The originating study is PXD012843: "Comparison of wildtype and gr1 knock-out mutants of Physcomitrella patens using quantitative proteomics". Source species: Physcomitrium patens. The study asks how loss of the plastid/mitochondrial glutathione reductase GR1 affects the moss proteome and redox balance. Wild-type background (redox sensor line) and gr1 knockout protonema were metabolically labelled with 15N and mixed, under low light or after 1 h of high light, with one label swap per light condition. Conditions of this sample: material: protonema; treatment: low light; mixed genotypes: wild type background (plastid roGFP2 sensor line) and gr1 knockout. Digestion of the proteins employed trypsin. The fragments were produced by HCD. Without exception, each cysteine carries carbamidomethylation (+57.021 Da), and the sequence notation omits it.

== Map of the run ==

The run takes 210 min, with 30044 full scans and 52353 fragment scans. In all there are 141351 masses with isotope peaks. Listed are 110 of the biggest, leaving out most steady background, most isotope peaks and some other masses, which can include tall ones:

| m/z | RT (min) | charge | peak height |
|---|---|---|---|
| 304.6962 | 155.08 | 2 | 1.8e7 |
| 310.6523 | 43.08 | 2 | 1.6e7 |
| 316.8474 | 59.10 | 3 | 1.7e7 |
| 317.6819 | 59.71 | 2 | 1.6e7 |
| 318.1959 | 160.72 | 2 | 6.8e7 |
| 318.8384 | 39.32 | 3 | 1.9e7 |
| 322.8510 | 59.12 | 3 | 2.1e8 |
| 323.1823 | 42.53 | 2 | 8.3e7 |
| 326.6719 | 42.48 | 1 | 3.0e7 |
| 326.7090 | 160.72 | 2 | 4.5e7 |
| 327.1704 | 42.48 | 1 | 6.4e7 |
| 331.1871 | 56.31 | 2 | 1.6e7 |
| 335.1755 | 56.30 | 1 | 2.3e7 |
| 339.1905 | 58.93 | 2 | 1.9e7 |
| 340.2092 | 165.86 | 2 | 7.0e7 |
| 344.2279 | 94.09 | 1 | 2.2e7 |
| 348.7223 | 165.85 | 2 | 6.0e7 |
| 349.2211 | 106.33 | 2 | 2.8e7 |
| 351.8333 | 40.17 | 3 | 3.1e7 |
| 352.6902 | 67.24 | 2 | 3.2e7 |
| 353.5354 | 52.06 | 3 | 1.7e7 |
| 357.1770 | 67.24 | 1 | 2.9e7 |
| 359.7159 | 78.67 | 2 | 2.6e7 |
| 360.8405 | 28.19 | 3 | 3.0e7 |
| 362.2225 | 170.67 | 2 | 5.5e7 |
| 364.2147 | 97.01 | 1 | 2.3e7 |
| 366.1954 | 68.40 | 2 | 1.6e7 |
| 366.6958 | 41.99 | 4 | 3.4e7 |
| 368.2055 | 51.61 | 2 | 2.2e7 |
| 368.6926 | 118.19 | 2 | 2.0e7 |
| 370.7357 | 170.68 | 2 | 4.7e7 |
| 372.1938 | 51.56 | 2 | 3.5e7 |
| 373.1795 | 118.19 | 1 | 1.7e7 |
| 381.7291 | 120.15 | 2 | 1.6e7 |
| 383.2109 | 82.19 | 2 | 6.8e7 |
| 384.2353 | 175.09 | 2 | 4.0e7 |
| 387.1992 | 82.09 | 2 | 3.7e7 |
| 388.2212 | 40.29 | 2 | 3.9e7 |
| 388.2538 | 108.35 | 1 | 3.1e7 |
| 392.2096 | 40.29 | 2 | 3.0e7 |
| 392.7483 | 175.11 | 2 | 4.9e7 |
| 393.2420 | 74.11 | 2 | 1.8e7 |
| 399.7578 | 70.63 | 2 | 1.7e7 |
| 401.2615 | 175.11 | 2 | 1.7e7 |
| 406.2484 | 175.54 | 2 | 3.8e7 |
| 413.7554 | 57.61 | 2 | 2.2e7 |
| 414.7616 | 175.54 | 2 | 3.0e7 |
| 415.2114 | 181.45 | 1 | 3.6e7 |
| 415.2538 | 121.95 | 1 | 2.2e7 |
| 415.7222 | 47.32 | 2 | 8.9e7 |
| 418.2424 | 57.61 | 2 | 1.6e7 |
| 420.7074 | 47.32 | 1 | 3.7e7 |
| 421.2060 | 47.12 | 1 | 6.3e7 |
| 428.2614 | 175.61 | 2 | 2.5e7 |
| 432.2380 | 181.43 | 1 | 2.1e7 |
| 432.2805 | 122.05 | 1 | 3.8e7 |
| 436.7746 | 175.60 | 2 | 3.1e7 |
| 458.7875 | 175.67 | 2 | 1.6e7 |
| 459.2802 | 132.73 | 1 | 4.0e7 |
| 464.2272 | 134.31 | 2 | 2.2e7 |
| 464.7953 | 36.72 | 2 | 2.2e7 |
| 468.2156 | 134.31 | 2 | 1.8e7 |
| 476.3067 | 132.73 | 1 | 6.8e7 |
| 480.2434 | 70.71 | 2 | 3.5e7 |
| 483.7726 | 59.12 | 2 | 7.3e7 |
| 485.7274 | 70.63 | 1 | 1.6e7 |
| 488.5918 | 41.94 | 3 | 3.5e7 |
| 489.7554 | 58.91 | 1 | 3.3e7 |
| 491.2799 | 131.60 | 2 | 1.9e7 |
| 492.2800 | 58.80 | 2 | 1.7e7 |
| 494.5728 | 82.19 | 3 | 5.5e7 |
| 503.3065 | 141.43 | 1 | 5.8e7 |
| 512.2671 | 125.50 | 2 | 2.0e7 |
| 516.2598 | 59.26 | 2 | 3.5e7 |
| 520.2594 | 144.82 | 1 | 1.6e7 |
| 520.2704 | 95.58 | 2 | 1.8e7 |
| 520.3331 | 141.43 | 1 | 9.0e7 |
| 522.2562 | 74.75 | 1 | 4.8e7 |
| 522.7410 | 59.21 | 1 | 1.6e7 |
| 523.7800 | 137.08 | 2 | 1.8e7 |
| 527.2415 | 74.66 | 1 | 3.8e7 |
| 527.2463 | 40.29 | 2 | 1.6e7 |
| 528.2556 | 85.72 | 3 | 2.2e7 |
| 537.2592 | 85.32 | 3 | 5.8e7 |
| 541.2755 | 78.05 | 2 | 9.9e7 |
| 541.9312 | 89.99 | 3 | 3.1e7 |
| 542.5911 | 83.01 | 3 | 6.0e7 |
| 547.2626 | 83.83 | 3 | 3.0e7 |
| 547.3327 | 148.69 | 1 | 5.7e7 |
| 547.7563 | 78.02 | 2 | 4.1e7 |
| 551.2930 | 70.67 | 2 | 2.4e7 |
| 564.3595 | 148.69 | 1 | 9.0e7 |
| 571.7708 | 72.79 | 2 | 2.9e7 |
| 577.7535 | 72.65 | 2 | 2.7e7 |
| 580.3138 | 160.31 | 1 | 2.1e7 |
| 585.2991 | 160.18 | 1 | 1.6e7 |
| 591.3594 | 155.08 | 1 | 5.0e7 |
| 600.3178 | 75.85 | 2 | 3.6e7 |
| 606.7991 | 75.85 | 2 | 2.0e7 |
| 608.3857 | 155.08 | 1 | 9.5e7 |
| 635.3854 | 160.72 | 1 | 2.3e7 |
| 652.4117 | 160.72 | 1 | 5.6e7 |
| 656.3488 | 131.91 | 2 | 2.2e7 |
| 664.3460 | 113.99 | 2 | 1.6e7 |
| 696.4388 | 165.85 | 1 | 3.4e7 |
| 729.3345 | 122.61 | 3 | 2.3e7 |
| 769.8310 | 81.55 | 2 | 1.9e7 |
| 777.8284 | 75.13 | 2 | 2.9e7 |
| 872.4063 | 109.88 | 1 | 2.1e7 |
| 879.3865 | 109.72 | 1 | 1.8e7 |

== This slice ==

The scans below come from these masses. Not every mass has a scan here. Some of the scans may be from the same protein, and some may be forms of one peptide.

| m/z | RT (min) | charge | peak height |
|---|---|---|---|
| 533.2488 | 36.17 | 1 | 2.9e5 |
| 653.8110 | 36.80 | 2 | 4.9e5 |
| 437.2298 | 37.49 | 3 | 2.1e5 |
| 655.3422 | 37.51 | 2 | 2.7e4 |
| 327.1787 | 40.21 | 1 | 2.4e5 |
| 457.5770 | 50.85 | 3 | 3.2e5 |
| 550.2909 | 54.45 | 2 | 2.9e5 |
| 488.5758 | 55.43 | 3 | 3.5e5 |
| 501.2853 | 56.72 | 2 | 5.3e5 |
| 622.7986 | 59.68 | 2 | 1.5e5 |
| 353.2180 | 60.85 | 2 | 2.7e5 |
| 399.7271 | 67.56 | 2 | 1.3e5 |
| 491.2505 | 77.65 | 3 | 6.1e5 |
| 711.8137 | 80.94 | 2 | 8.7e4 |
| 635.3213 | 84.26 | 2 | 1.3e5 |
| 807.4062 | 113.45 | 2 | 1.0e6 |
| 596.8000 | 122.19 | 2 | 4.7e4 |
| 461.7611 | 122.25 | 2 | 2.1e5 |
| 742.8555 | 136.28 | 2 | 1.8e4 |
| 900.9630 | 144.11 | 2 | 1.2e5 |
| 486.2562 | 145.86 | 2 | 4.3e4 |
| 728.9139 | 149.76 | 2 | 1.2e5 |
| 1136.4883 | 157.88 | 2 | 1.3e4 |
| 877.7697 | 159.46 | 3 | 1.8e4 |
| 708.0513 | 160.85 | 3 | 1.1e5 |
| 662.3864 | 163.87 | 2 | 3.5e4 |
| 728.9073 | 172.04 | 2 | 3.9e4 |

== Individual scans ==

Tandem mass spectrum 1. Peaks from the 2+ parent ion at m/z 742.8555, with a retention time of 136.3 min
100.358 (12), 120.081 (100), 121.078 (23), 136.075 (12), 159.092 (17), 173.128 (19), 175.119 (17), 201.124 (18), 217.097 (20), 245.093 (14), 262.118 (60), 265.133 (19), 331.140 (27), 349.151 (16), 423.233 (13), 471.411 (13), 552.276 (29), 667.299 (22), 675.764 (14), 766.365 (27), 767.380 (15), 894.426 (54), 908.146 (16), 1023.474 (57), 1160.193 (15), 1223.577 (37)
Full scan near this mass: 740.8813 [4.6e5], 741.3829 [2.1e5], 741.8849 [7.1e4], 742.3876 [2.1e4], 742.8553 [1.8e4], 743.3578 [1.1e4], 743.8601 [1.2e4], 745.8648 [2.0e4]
Peak labels:
* 175.12 = y1 +R
* 423.23 = y3 +FT
* 552.28 = y4 +E
* 667.30 = y5 +D
* 766.37 = y6 +V
* 894.43 = y7 +Q
* 1023.47 = y8 +E
* 1223.58 = y10 +SL
* 262.12 = b2 +FN
* 349.15 = b3 +S
* 245.09 = b2-NH3
* 331.14 = b3-H2O
* 173.13 = internal-SL-CO
* 201.12 = internal-SL
* 120.08 = Imm-F
Assignment: FNSLEQVDEFTR
Conf.: 0.99
From: Cytochrome b559 subunit alpha (psbE, Q6YXL9)

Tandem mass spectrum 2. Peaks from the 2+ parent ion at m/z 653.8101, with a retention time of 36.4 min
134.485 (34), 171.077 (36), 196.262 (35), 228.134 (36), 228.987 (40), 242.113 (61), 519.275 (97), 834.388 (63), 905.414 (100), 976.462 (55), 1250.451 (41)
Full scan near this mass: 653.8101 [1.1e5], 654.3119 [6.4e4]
Peak labels:
* 519.28 = y5
* 834.39 = y8 +AED
* 905.41 = y9 +A
* 976.46 = y10 +A
* 242.11 = b3-H2O
Assignment: ATSAAAAEDPTSSK
Conf.: 0.90
From: Serine hydroxymethyltransferase (LOC112289599, A0A2K1L9Z2)

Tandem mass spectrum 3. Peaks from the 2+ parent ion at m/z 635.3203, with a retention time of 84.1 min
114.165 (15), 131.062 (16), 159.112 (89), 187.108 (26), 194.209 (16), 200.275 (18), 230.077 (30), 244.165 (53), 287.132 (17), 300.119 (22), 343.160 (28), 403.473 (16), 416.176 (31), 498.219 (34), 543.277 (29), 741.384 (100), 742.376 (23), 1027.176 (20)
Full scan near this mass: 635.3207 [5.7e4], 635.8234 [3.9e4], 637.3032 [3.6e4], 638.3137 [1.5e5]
Peak labels:
* 244.17 = y2 +PK
* 543.28 = y5 +PSD
* 741.38 = y7 +PT
* 187.11 = b2 +SV
* 416.18 = b4 +ND
* 159.11 = a2
* 230.08 = internal-ND
* 300.12 = internal-PSD
* 343.16 = internal-NDL
* 498.22 = internal-PTPSD
Assignment: SVNDLPTPSDPK
Conf.: 0.90
From: Predicted protein (LOC112282672, A9U4V5)

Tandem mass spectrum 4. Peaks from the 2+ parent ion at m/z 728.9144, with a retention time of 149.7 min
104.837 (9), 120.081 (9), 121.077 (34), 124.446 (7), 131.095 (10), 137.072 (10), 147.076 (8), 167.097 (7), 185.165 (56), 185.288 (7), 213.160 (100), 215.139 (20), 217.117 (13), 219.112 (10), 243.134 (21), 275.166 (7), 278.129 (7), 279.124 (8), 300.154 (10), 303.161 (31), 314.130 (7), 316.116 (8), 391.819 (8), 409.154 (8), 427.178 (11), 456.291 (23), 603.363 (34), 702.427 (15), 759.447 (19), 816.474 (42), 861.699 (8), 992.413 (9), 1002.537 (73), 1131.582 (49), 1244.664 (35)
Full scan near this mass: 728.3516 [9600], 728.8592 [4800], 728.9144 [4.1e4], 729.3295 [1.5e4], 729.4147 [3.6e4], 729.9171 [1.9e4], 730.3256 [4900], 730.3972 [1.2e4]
Peak labels:
* 456.29 = y4
* 603.36 = y5 +F
* 702.43 = y6 +V
* 759.45 = y7 +G
* 816.47 = y8 +G
* 1002.54 = y10 +GE
* 1131.58 = y11 +E
* 1244.66 = y12 +I
* 213.16 = b2 +LV
* 185.17 = a2
* 215.14 = internal-IE-CO
* 243.13 = internal-IE
* 300.15 = internal-IEG
* 316.12 = internal-EGE
* 120.08 = Imm-F
Assignment: LVIEGEGGVFPIAR
Conf.: 0.99
From: 3-phosphoshikimate 1-carboxyvinyltransferase (LOC112273460, A0A7I4BZZ3)

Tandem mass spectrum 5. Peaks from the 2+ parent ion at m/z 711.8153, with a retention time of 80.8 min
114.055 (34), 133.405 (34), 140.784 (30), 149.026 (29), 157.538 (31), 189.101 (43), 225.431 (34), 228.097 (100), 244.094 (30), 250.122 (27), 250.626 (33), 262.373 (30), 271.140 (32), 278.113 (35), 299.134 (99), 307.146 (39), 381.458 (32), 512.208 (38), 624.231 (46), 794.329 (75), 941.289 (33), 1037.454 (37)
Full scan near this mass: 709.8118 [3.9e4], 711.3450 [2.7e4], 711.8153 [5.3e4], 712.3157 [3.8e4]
Peak labels:
* 307.15 = y2 +CK
* 624.23 = y5 +SDD
* 794.33 = y7 +AV
* 1037.45 = y10 +SGV
* 114.06 = b1 +[+42.0106]-A
* 228.10 = b2 +N
* 299.13 = b3 +A
* 512.21 = b6-H2O
* 271.14 = a3
Assignment: [+42.0106]-ANASSGVAVSDDCK
Conf.: 0.99
From: ADF-H domain-containing protein (LOC112278178, A9TF31)

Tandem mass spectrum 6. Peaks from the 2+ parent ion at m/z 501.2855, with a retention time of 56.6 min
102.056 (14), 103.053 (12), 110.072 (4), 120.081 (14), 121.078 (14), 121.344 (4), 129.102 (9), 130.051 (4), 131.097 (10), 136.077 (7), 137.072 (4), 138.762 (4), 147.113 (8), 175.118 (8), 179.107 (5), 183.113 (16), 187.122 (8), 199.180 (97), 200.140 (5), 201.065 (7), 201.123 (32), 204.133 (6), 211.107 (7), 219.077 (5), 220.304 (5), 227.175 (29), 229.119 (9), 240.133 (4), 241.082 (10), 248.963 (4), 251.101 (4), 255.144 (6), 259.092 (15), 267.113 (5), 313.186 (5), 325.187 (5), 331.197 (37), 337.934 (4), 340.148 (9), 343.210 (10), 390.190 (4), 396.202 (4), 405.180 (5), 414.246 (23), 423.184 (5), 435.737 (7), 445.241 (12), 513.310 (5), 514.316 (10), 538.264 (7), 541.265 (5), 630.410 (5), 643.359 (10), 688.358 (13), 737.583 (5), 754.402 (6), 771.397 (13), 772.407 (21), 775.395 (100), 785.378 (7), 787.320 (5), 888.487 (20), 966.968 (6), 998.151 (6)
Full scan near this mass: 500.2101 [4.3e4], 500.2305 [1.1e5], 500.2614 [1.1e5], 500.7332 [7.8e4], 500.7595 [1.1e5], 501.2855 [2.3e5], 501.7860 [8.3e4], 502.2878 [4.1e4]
Peak labels:
* 147.11 = y1 +K
* 331.20 = y3 +PS
* 445.24 = y4 +N
* 688.36 = y7 +GSV
* 775.40 = y8 +S
* 888.49 = y9 +L
* 227.18 = b2 +IL
* 129.10 = y1-H2O
* 313.19 = y3-H2O
* 435.74 = y9-H2O++
* 199.18 = a2
* 183.11 = internal-LS-H2O
* 201.12 = internal-LS
Assignment: ILSGSVNPSK
Conf.: 0.99
From: protein disulfide-isomerase (LOC112281717, A0A2K1KP63)

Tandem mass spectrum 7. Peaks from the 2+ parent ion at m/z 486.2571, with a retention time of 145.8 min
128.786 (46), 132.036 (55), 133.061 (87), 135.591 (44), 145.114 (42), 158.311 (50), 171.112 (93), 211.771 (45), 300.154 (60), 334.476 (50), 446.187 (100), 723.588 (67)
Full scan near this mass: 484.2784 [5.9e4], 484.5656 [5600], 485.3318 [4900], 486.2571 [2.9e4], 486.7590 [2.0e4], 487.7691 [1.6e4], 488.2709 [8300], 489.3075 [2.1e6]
Peak labels:
* 133.06 = y1 +N
* 446.19 = y4 +PSE
* 171.11 = b2 +GL
* 300.15 = b3 +E
Assignment: GLELIPSEN
Conf.: 0.99
From: Serine hydroxymethyltransferase (LOC112289599, A0A2K1L9Z2)

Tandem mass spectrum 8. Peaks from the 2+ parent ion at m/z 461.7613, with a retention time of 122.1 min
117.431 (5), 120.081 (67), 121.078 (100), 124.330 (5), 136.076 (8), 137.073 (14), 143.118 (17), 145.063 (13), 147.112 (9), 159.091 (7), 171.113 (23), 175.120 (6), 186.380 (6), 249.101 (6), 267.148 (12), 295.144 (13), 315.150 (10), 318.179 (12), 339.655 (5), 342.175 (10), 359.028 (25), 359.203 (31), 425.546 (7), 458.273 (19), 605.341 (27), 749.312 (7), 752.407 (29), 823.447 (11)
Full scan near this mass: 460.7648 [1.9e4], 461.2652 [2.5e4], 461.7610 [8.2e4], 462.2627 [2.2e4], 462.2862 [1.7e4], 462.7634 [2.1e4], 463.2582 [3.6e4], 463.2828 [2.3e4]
Peak labels:
* 175.12 = y1 +R
* 359.20 = y3 +PS
* 458.27 = y4 +V
* 605.34 = y5 +F
* 752.41 = y6 +F
* 823.45 = y7 +A
* 171.11 = b2 +VA
* 318.18 = b3 +F
* 342.18 = y3-NH3
* 143.12 = a2
* 267.15 = internal-FF-CO
* 295.14 = internal-FF
* 120.08 = Imm-F
Assignment: VAFFVPSR
Conf.: 0.99
From: Predicted protein (LOC112282672, A9U4V5)

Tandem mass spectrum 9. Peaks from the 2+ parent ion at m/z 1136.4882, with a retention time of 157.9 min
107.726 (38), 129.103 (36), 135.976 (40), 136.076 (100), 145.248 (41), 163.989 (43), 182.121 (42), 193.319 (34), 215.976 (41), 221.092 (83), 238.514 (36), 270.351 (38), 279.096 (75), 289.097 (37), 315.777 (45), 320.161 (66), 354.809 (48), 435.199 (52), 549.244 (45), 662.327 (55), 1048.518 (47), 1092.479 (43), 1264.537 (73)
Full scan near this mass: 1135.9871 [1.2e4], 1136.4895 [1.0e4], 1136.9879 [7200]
Peak labels:
* 435.20 = y3 +CQK
* 549.24 = y4 +N
* 662.33 = y5 +I
* 1092.48 = y9
* 1264.54 = y11 +TA
* 221.09 = b2 +YG
* 320.16 = b3 +V
* 129.10 = y1-H2O
* 279.10 = internal-YD
* 289.10 = internal-CQ
* 136.08 = Imm-Y
Assignment: YGVYDFDFTAEDGEINCQK isolated at M+1
Conf.: 0.90
From: ADF-H domain-containing protein (LOC112278178, A9TF31)

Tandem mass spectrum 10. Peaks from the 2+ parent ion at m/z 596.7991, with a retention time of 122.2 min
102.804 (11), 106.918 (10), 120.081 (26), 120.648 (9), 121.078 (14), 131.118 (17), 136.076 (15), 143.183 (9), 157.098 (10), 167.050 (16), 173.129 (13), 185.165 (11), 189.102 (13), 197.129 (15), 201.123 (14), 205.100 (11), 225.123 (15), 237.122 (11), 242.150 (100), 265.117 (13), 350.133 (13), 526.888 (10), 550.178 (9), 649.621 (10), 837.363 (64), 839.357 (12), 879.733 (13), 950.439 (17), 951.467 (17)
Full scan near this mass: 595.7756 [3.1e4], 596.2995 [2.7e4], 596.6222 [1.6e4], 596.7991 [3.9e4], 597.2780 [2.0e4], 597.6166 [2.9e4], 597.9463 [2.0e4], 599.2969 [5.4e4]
Peak labels:
* 837.36 = y7
* 950.44 = y8 +I
* 242.15 = b2 +LQ
* 225.12 = b2-NH3
* 120.08 = Imm-F
Assignment: LQIPDDEFSK isolated at M+1
Conf.: 0.60
From: ubiquitinyl hydrolase 1 (LOC112292428, A0A2K1JDC7), if the peptide is right

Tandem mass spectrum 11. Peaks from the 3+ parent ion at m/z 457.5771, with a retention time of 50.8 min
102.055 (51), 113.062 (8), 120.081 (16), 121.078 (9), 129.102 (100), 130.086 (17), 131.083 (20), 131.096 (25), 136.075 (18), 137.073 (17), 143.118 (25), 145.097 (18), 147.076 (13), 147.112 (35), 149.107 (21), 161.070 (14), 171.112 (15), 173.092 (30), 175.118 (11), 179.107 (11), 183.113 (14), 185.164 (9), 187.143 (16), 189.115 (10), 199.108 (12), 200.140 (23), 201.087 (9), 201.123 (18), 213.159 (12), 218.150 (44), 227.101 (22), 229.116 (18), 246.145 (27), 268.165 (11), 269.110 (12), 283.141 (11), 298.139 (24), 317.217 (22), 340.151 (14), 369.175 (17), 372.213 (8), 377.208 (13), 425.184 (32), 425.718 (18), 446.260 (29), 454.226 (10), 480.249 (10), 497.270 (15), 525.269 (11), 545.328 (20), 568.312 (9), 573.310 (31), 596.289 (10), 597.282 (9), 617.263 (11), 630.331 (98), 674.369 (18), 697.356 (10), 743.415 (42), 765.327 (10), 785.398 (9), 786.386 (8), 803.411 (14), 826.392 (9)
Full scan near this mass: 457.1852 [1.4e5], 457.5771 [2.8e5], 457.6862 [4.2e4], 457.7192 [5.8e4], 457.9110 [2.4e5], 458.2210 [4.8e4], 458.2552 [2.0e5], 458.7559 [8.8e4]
Peak labels:
* 147.11 = y1 +K
* 218.15 = y2 +A
* 317.22 = y3 +V
* 446.26 = y4 +E
* 545.33 = y5 +V
* 674.37 = y6 +E
* 803.41 = y7 +E
* 200.14 = b2 +AK
* 497.27 = b5 +PEA
* 568.31 = b6 +A
* 697.36 = b7 +E
* 826.39 = b8 +E
* 129.10 = y1-H2O
* 130.09 = y1-NH3
* 201.12 = y2-NH3
* 785.40 = y7-H2O
* 786.39 = y7-NH3
* 183.11 = b2-NH3
* 480.25 = b5-NH3
* 454.23 = b9-H2O++
* 298.14 = internal-PEA
* 369.18 = internal-PEAA
* 102.06 = Imm-E
Assignment: AKPEAAEEVEVAK
Conf.: 0.99
From: Formamidopyrimidine-DNA glycosylase catalytic domain-containing protein (LOC112276680, A0A2K1IHH8)

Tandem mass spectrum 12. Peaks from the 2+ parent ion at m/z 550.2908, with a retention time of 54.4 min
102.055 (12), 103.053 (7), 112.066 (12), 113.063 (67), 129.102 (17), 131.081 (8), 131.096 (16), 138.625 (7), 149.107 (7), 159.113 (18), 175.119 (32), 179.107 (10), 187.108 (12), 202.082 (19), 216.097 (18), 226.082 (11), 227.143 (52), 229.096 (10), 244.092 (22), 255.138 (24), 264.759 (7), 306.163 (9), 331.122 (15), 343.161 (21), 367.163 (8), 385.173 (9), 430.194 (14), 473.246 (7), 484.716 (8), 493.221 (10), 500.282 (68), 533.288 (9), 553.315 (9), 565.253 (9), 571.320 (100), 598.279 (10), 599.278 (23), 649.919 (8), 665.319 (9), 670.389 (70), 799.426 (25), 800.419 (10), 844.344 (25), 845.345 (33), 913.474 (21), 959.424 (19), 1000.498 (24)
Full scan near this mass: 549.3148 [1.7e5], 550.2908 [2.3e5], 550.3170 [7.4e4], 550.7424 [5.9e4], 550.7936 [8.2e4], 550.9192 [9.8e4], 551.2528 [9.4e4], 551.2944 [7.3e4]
Peak labels:
* 175.12 = y1 +R
* 500.28 = y4 +PVE
* 571.32 = y5 +A
* 670.39 = y6 +V
* 799.43 = y7 +E
* 913.47 = y8 +N
* 1000.50 = y9 +S
* 187.11 = b2 +VS
* 430.19 = b4 +NE
* 159.11 = a2
* 202.08 = internal-SN
* 216.10 = internal-NE-CO
* 226.08 = internal-NE-H2O
* 244.09 = internal-NE
* 331.12 = internal-SNE
* 343.16 = internal-NEV
* 102.06 = Imm-E
Assignment: VSNEVAPVER
Conf.: 0.99
From: Calcyclin-binding protein (LOC112281930, A0A7I4DH69)

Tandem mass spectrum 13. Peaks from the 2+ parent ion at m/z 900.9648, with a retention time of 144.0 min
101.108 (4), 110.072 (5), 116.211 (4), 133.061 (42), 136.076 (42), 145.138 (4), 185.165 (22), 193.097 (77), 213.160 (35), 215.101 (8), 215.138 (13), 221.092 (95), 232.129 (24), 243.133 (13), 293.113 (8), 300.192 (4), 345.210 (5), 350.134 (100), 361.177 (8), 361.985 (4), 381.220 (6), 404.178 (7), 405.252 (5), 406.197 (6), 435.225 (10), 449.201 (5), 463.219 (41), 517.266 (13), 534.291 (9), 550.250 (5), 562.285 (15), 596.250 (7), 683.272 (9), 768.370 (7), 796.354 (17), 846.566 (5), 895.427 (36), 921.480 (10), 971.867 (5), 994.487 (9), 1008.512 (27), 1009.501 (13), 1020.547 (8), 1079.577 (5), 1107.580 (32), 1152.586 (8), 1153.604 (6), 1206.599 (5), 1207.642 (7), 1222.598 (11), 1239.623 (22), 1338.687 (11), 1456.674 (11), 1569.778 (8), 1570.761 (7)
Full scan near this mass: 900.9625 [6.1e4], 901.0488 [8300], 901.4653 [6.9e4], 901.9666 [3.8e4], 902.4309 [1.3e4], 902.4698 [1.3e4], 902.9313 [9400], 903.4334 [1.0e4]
Peak labels:
* 133.06 = y1 +N
* 232.13 = y2 +V
* 345.21 = y3 +L
* 1152.59 = y11
* 1239.62 = y12 +S
* 1338.69 = y13 +V
* 221.09 = b2 +GY
* 350.13 = b3 +E
* 463.22 = b4 +L
* 562.29 = b5 +V
* 1569.78 = b15
* 215.10 = y2-NH3
* 1020.55 = y9-H2O
* 1222.60 = y12-NH3
* 193.10 = a2
* 435.23 = a4
* 534.29 = a5
* 185.17 = internal-LV-CO
* 213.16 = internal-LV
* 215.14 = internal-EL-CO
* 243.13 = internal-EL
* 293.11 = internal-YE
* 300.19 = internal-LVS
* 406.20 = internal-YEL
* 110.07 = Imm-H
* 136.08 = Imm-Y
Assignment: GYELVSGGTENHLVLVN
Conf.: 0.99
From: Serine hydroxymethyltransferase (LOC112289599, A0A2K1L9Z2)

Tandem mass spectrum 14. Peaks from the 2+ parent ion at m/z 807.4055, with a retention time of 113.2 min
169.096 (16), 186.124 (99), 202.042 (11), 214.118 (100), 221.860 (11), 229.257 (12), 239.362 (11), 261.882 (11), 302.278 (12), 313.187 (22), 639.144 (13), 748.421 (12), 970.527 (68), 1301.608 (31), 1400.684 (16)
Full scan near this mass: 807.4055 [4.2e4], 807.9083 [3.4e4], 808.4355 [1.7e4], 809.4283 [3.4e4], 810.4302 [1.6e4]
Peak labels:
* 970.53 = y9
* 1301.61 = y12 +DTD
* 1400.68 = y13 +V
* 214.12 = b2 +NV
* 313.19 = b3 +V
* 186.12 = a2
Assignment: NVVDTDPEVQAEIGK
Conf.: 0.60
From: Serine hydroxymethyltransferase (LOC112289599, A0A2K1L9Z2), if the peptide is right

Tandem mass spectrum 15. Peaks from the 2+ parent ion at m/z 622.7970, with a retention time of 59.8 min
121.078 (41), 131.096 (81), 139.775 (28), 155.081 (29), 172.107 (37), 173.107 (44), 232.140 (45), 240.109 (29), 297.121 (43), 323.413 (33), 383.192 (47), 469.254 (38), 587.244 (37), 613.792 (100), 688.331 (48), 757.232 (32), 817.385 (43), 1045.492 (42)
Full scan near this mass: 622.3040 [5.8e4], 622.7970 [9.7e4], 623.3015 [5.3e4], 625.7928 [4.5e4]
Peak labels:
* 232.14 = y2 +GR
* 688.33 = y7
* 817.39 = y8 +E
* 1045.49 = y10 +DL
* 297.12 = b3-H2O
* 172.11 = a2
* 613.79 = precursor-H2O++
Assignment: QADLENAAAEGR
Conf.: 0.90
From: ABC transporter domain-containing protein (LOC112291235, A9T1J1)

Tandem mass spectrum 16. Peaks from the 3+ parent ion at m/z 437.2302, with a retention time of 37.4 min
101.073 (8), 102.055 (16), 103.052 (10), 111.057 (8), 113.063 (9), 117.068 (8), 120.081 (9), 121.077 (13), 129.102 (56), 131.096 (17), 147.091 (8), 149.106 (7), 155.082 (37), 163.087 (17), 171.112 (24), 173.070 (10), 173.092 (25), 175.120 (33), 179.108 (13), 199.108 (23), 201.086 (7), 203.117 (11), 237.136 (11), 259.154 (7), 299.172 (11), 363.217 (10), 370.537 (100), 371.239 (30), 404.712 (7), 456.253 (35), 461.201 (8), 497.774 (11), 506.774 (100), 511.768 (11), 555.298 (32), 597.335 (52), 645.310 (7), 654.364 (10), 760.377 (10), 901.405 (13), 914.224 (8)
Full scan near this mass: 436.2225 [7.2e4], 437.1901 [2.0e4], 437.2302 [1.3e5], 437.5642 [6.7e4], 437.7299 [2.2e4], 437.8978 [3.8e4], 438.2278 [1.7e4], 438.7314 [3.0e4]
Peak labels:
* 175.12 = y1 +R
* 371.24 = y3 +PV
* 597.34 = y5 +PE
* 299.17 = y5++
* 363.22 = y6++ +K
* 456.25 = y8++ +GE
* 506.77 = y9++ +T
* 555.30 = y10++ +P
* 370.54 = y10+++
* 201.09 = b2 +EA
* 497.77 = y9-H2O++
* 102.06 = a1
* 173.09 = a2
* 171.11 = internal-PT-CO
* 199.11 = internal-PT
Assignment: EAPTGEKPEPVR
Conf.: 0.99
From: a variant or close relative of 40S ribosomal protein S15 (LOC112280937, A0A2K1KNJ3)

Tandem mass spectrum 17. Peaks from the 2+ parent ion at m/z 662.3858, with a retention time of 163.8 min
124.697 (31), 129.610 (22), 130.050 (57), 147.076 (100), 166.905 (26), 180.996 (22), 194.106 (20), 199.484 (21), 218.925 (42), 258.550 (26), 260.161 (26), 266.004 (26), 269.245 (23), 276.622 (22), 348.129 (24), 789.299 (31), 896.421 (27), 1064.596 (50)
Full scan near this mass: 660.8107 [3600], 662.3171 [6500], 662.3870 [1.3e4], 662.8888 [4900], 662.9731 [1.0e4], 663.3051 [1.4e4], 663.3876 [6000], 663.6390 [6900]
Peak labels:
* 147.08 = y1 +Q
* 260.16 = y2 +L
* 1064.60 = b10
* 130.05 = y1-NH3
Assignment: ERPIIDLVAGLQ
Conf.: 0.40
From: 3-phosphoshikimate 1-carboxyvinyltransferase (LOC112273460, A0A7I4BZZ3), if the peptide is right

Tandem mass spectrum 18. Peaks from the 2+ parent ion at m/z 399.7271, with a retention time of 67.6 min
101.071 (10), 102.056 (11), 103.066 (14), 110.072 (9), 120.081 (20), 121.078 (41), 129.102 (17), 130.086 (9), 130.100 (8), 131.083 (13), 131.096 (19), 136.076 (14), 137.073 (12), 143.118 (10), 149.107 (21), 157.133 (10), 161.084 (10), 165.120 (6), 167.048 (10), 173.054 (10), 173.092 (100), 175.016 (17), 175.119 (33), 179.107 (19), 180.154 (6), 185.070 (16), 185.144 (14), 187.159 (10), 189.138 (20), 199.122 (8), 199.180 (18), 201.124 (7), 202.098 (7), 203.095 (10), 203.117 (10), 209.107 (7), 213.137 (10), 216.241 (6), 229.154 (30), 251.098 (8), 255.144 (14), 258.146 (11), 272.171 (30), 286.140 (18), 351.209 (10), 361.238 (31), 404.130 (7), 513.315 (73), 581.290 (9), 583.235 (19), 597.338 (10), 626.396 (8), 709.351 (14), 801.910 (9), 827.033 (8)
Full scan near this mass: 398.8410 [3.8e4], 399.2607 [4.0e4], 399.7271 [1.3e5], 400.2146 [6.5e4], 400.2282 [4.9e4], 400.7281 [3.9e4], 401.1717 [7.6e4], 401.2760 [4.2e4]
Peak labels:
* 175.12 = y1 +R
* 272.17 = y2 +P
* 513.32 = y4 +IQ
* 626.40 = y5 +L
* 173.05 = b2 +DG
* 286.14 = b3 +L
* 255.14 = y2-NH3
* 258.15 = a3
* 101.07 = Imm-Q
Assignment: DGLIQPR
Conf.: 0.85
From: PLAC8 family protein (LOC112283182, A9RTT5)

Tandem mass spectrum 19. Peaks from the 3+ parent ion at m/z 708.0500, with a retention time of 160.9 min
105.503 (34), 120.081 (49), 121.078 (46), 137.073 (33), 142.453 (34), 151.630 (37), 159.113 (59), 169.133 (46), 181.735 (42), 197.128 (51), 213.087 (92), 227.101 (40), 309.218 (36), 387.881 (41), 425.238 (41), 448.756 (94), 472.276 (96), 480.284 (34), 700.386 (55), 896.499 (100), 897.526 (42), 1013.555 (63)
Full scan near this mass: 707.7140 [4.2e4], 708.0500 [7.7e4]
Peak labels:
* 472.28 = y4
* 700.39 = y6 +LD
* 896.50 = y8 +PV
* 448.76 = y8++
* 1013.56 = b9
* 159.11 = a2
* 169.13 = internal-PV-CO
* 197.13 = internal-PV
* 213.09 = internal-PD
* 227.10 = internal-PE
* 425.24 = internal-DPVL
Assignment: SVIDKIEDLPDPVLDPEVK isolated at M+1
Conf.: 0.60
From: histidinol dehydrogenase (LOC112277420, A0A7I4FI33), if the peptide is right

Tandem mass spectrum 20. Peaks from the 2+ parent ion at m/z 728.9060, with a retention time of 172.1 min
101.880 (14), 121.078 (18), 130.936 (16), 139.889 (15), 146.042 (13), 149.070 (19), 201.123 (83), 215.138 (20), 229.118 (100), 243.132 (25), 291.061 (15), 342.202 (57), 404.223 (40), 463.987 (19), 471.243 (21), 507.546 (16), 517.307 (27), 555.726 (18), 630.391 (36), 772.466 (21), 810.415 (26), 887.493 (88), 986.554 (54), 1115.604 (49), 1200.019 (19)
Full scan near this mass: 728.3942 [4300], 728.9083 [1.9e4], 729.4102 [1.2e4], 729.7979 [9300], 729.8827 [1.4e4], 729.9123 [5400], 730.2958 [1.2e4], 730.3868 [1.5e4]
Peak labels:
* 404.22 = y4
* 517.31 = y5 +I
* 630.39 = y6 +L
* 772.47 = y8 +AA
* 887.49 = y9 +D
* 986.55 = y10 +V
* 1115.60 = y11 +E
* 229.12 = b2 +DI
* 342.20 = b3 +L
* 471.24 = b4 +E
* 201.12 = a2
* 215.14 = internal-LE-CO
* 243.13 = internal-LE
Assignment: DILEVDAALIATGR
Conf.: 0.99
From: Dihydrolipoyl dehydrogenase (LOC112285656, A0A2K1K5T3)

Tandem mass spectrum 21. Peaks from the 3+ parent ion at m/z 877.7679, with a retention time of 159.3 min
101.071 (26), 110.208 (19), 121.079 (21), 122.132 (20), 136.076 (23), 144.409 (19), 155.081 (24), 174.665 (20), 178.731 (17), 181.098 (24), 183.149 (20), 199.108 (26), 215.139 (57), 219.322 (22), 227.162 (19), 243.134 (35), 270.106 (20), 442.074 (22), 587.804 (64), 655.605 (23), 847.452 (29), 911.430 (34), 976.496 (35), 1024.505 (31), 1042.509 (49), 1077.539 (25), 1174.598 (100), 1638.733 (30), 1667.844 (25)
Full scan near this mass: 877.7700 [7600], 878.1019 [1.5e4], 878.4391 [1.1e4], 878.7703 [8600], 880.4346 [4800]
Peak labels:
* 847.45 = y7
* 976.50 = y8 +E
* 1077.54 = y9 +T
* 1174.60 = y10 +P
* 587.80 = y10++
* 243.13 = b2 +EL
* 1042.51 = b9
* 911.43 = b8-H2O
* 1024.51 = b9-H2O
* 1638.73 = b15-NH3
* 215.14 = a2
* 181.10 = internal-PT-H2O
* 199.11 = internal-PT
* 101.07 = Imm-Q
* 136.08 = Imm-Y
Assignment: ELSGIHYELQATDPTEMDLEVIK
Conf.: 0.90
From: ADF-H domain-containing protein (LOC112278178, A9TF31)

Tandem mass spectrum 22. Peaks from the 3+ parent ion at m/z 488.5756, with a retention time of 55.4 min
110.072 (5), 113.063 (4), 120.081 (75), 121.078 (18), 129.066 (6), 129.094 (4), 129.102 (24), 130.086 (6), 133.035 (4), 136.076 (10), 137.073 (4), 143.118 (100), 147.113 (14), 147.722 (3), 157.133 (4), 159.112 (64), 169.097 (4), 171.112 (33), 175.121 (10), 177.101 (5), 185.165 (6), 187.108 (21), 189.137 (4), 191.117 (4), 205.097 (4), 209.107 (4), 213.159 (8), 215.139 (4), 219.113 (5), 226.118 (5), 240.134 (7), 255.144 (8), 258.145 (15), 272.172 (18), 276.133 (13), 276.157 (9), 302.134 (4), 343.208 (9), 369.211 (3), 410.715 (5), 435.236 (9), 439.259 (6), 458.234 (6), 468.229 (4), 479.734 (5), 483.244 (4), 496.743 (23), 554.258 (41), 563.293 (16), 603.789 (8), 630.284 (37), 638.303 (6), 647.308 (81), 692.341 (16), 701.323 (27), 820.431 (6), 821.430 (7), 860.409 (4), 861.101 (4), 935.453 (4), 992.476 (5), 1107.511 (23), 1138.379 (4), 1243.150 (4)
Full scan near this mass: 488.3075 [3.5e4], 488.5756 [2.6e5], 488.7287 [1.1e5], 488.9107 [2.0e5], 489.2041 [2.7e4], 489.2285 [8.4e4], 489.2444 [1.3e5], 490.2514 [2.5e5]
Peak labels:
* 175.12 = y1 +R
* 272.17 = y2 +P
* 435.24 = y3 +Y
* 563.29 = y4 +Q
* 692.34 = y5 +E
* 820.43 = y6 +K
* 410.72 = y6++
* 935.45 = y7 +D
* 468.23 = y7++
* 992.48 = y8 +G
* 496.74 = y8++
* 1107.51 = y9 +D
* 554.26 = y9++
* 603.79 = y10++ +V
* 647.31 = y11++ +S
* 171.11 = b2 +AV
* 258.15 = b3 +S
* 255.14 = y2-NH3
* 638.30 = y11-H2O++
* 240.13 = b3-H2O
* 143.12 = a2
* 159.11 = internal-VS-CO
* 169.10 = internal-VS-H2O
* 187.11 = internal-VS
* 302.13 = internal-SVD
* 136.08 = Imm-Y
Assignment: AVSVDGDKEQYPR
Conf.: 0.99
From: Formamidopyrimidine-DNA glycosylase catalytic domain-containing protein (LOC112276680, A0A2K1IHH8)

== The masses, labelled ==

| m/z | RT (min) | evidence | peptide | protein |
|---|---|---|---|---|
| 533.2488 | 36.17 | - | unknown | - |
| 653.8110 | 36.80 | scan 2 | ATSAAAAEDPTSSK | Serine hydroxymethyltransferase (A0A2K1L9Z2) |
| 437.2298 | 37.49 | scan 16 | EAPTGEKPEPVR | a variant or close relative of 40S ribosomal protein S15 (A0A2K1KNJ3) |
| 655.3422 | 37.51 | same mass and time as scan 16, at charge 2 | EAPTGEKPEPVR | a variant or close relative of 40S ribosomal protein S15 (A0A2K1KNJ3) |
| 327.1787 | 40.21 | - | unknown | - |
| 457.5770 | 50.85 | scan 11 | AKPEAAEEVEVAK | Formamidopyrimidine-DNA glycosylase catalytic domain-containing protein (A0A2K1IHH8) |
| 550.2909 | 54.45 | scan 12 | VSNEVAPVER | Calcyclin-binding protein (A0A7I4DH69) |
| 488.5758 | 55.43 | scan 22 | AVSVDGDKEQYPR | Formamidopyrimidine-DNA glycosylase catalytic domain-containing protein (A0A2K1IHH8) |
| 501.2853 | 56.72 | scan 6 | ILSGSVNPSK | protein disulfide-isomerase (A0A2K1KP63) |
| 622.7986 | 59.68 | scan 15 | QADLENAAAEGR | ABC transporter domain-containing protein (A9T1J1) |
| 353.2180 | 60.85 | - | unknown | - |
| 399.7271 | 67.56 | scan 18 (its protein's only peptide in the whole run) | DGLIQPR | PLAC8 family protein (A9RTT5) (rests on one peptide) |
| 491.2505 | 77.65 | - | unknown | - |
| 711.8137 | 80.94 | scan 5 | [+42.0106]-ANASSGVAVSDDCK | ADF-H domain-containing protein (A9TF31) |
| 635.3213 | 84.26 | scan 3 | SVNDLPTPSDPK | Predicted protein (A9U4V5) |
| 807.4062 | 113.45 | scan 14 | NVVDTDPEVQAEIGK (uncertain) | Serine hydroxymethyltransferase (A0A2K1L9Z2), if the peptide is right |
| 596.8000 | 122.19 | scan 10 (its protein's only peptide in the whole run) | LQIPDDEFSK isolated at M+1 (uncertain) | ubiquitinyl hydrolase 1 (A0A2K1JDC7), if the peptide is right (rests on one peptide) |
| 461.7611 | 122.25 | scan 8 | VAFFVPSR | Predicted protein (A9U4V5) |
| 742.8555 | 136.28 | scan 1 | FNSLEQVDEFTR | psbE |
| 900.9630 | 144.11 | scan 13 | GYELVSGGTENHLVLVN | Serine hydroxymethyltransferase (A0A2K1L9Z2) |
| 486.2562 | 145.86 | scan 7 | GLELIPSEN | Serine hydroxymethyltransferase (A0A2K1L9Z2) |
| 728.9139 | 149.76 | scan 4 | LVIEGEGGVFPIAR | 3-phosphoshikimate 1-carboxyvinyltransferase (A0A7I4BZZ3) |
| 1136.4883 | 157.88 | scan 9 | YGVYDFDFTAEDGEINCQK isolated at M+1 | ADF-H domain-containing protein (A9TF31) |
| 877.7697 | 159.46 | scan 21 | ELSGIHYELQATDPTEMDLEVIK | ADF-H domain-containing protein (A9TF31) |
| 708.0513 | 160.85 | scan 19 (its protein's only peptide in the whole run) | SVIDKIEDLPDPVLDPEVK isolated at M+1 (uncertain) | histidinol dehydrogenase (A0A7I4FI33), if the peptide is right (rests on one peptide) |
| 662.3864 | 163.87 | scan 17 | ERPIIDLVAGLQ (only a guess) | 3-phosphoshikimate 1-carboxyvinyltransferase (A0A7I4BZZ3), if the peptide is right |
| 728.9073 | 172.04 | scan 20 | DILEVDAALIATGR | Dihydrolipoyl dehydrogenase (A0A2K1K5T3) |

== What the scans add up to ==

- Scans 2, 7 and 13: 3 peptides of Serine hydroxymethyltransferase (LOC112289599, A0A2K1L9Z2). These scans cover residues 36-49, 83-91 and 381-397 of its 523 residues. Scan 14 may belong here too.
- Scans 3 and 8: 2 peptides of Predicted protein (LOC112282672, A9U4V5). These scans cover residues 129-136 and 139-150 of its 224 residues.
- Scans 5, 9 and 21: 3 peptides of ADF-H domain-containing protein (LOC112278178, A9TF31). These scans cover residues 2-15, 67-85 and 116-138 of its 142 residues.
- Scans 11 and 22: 2 peptides of Formamidopyrimidine-DNA glycosylase catalytic domain-containing protein (LOC112276680, A0A2K1IHH8). These scans cover residues 227-239 and 446-458 of its 518 residues.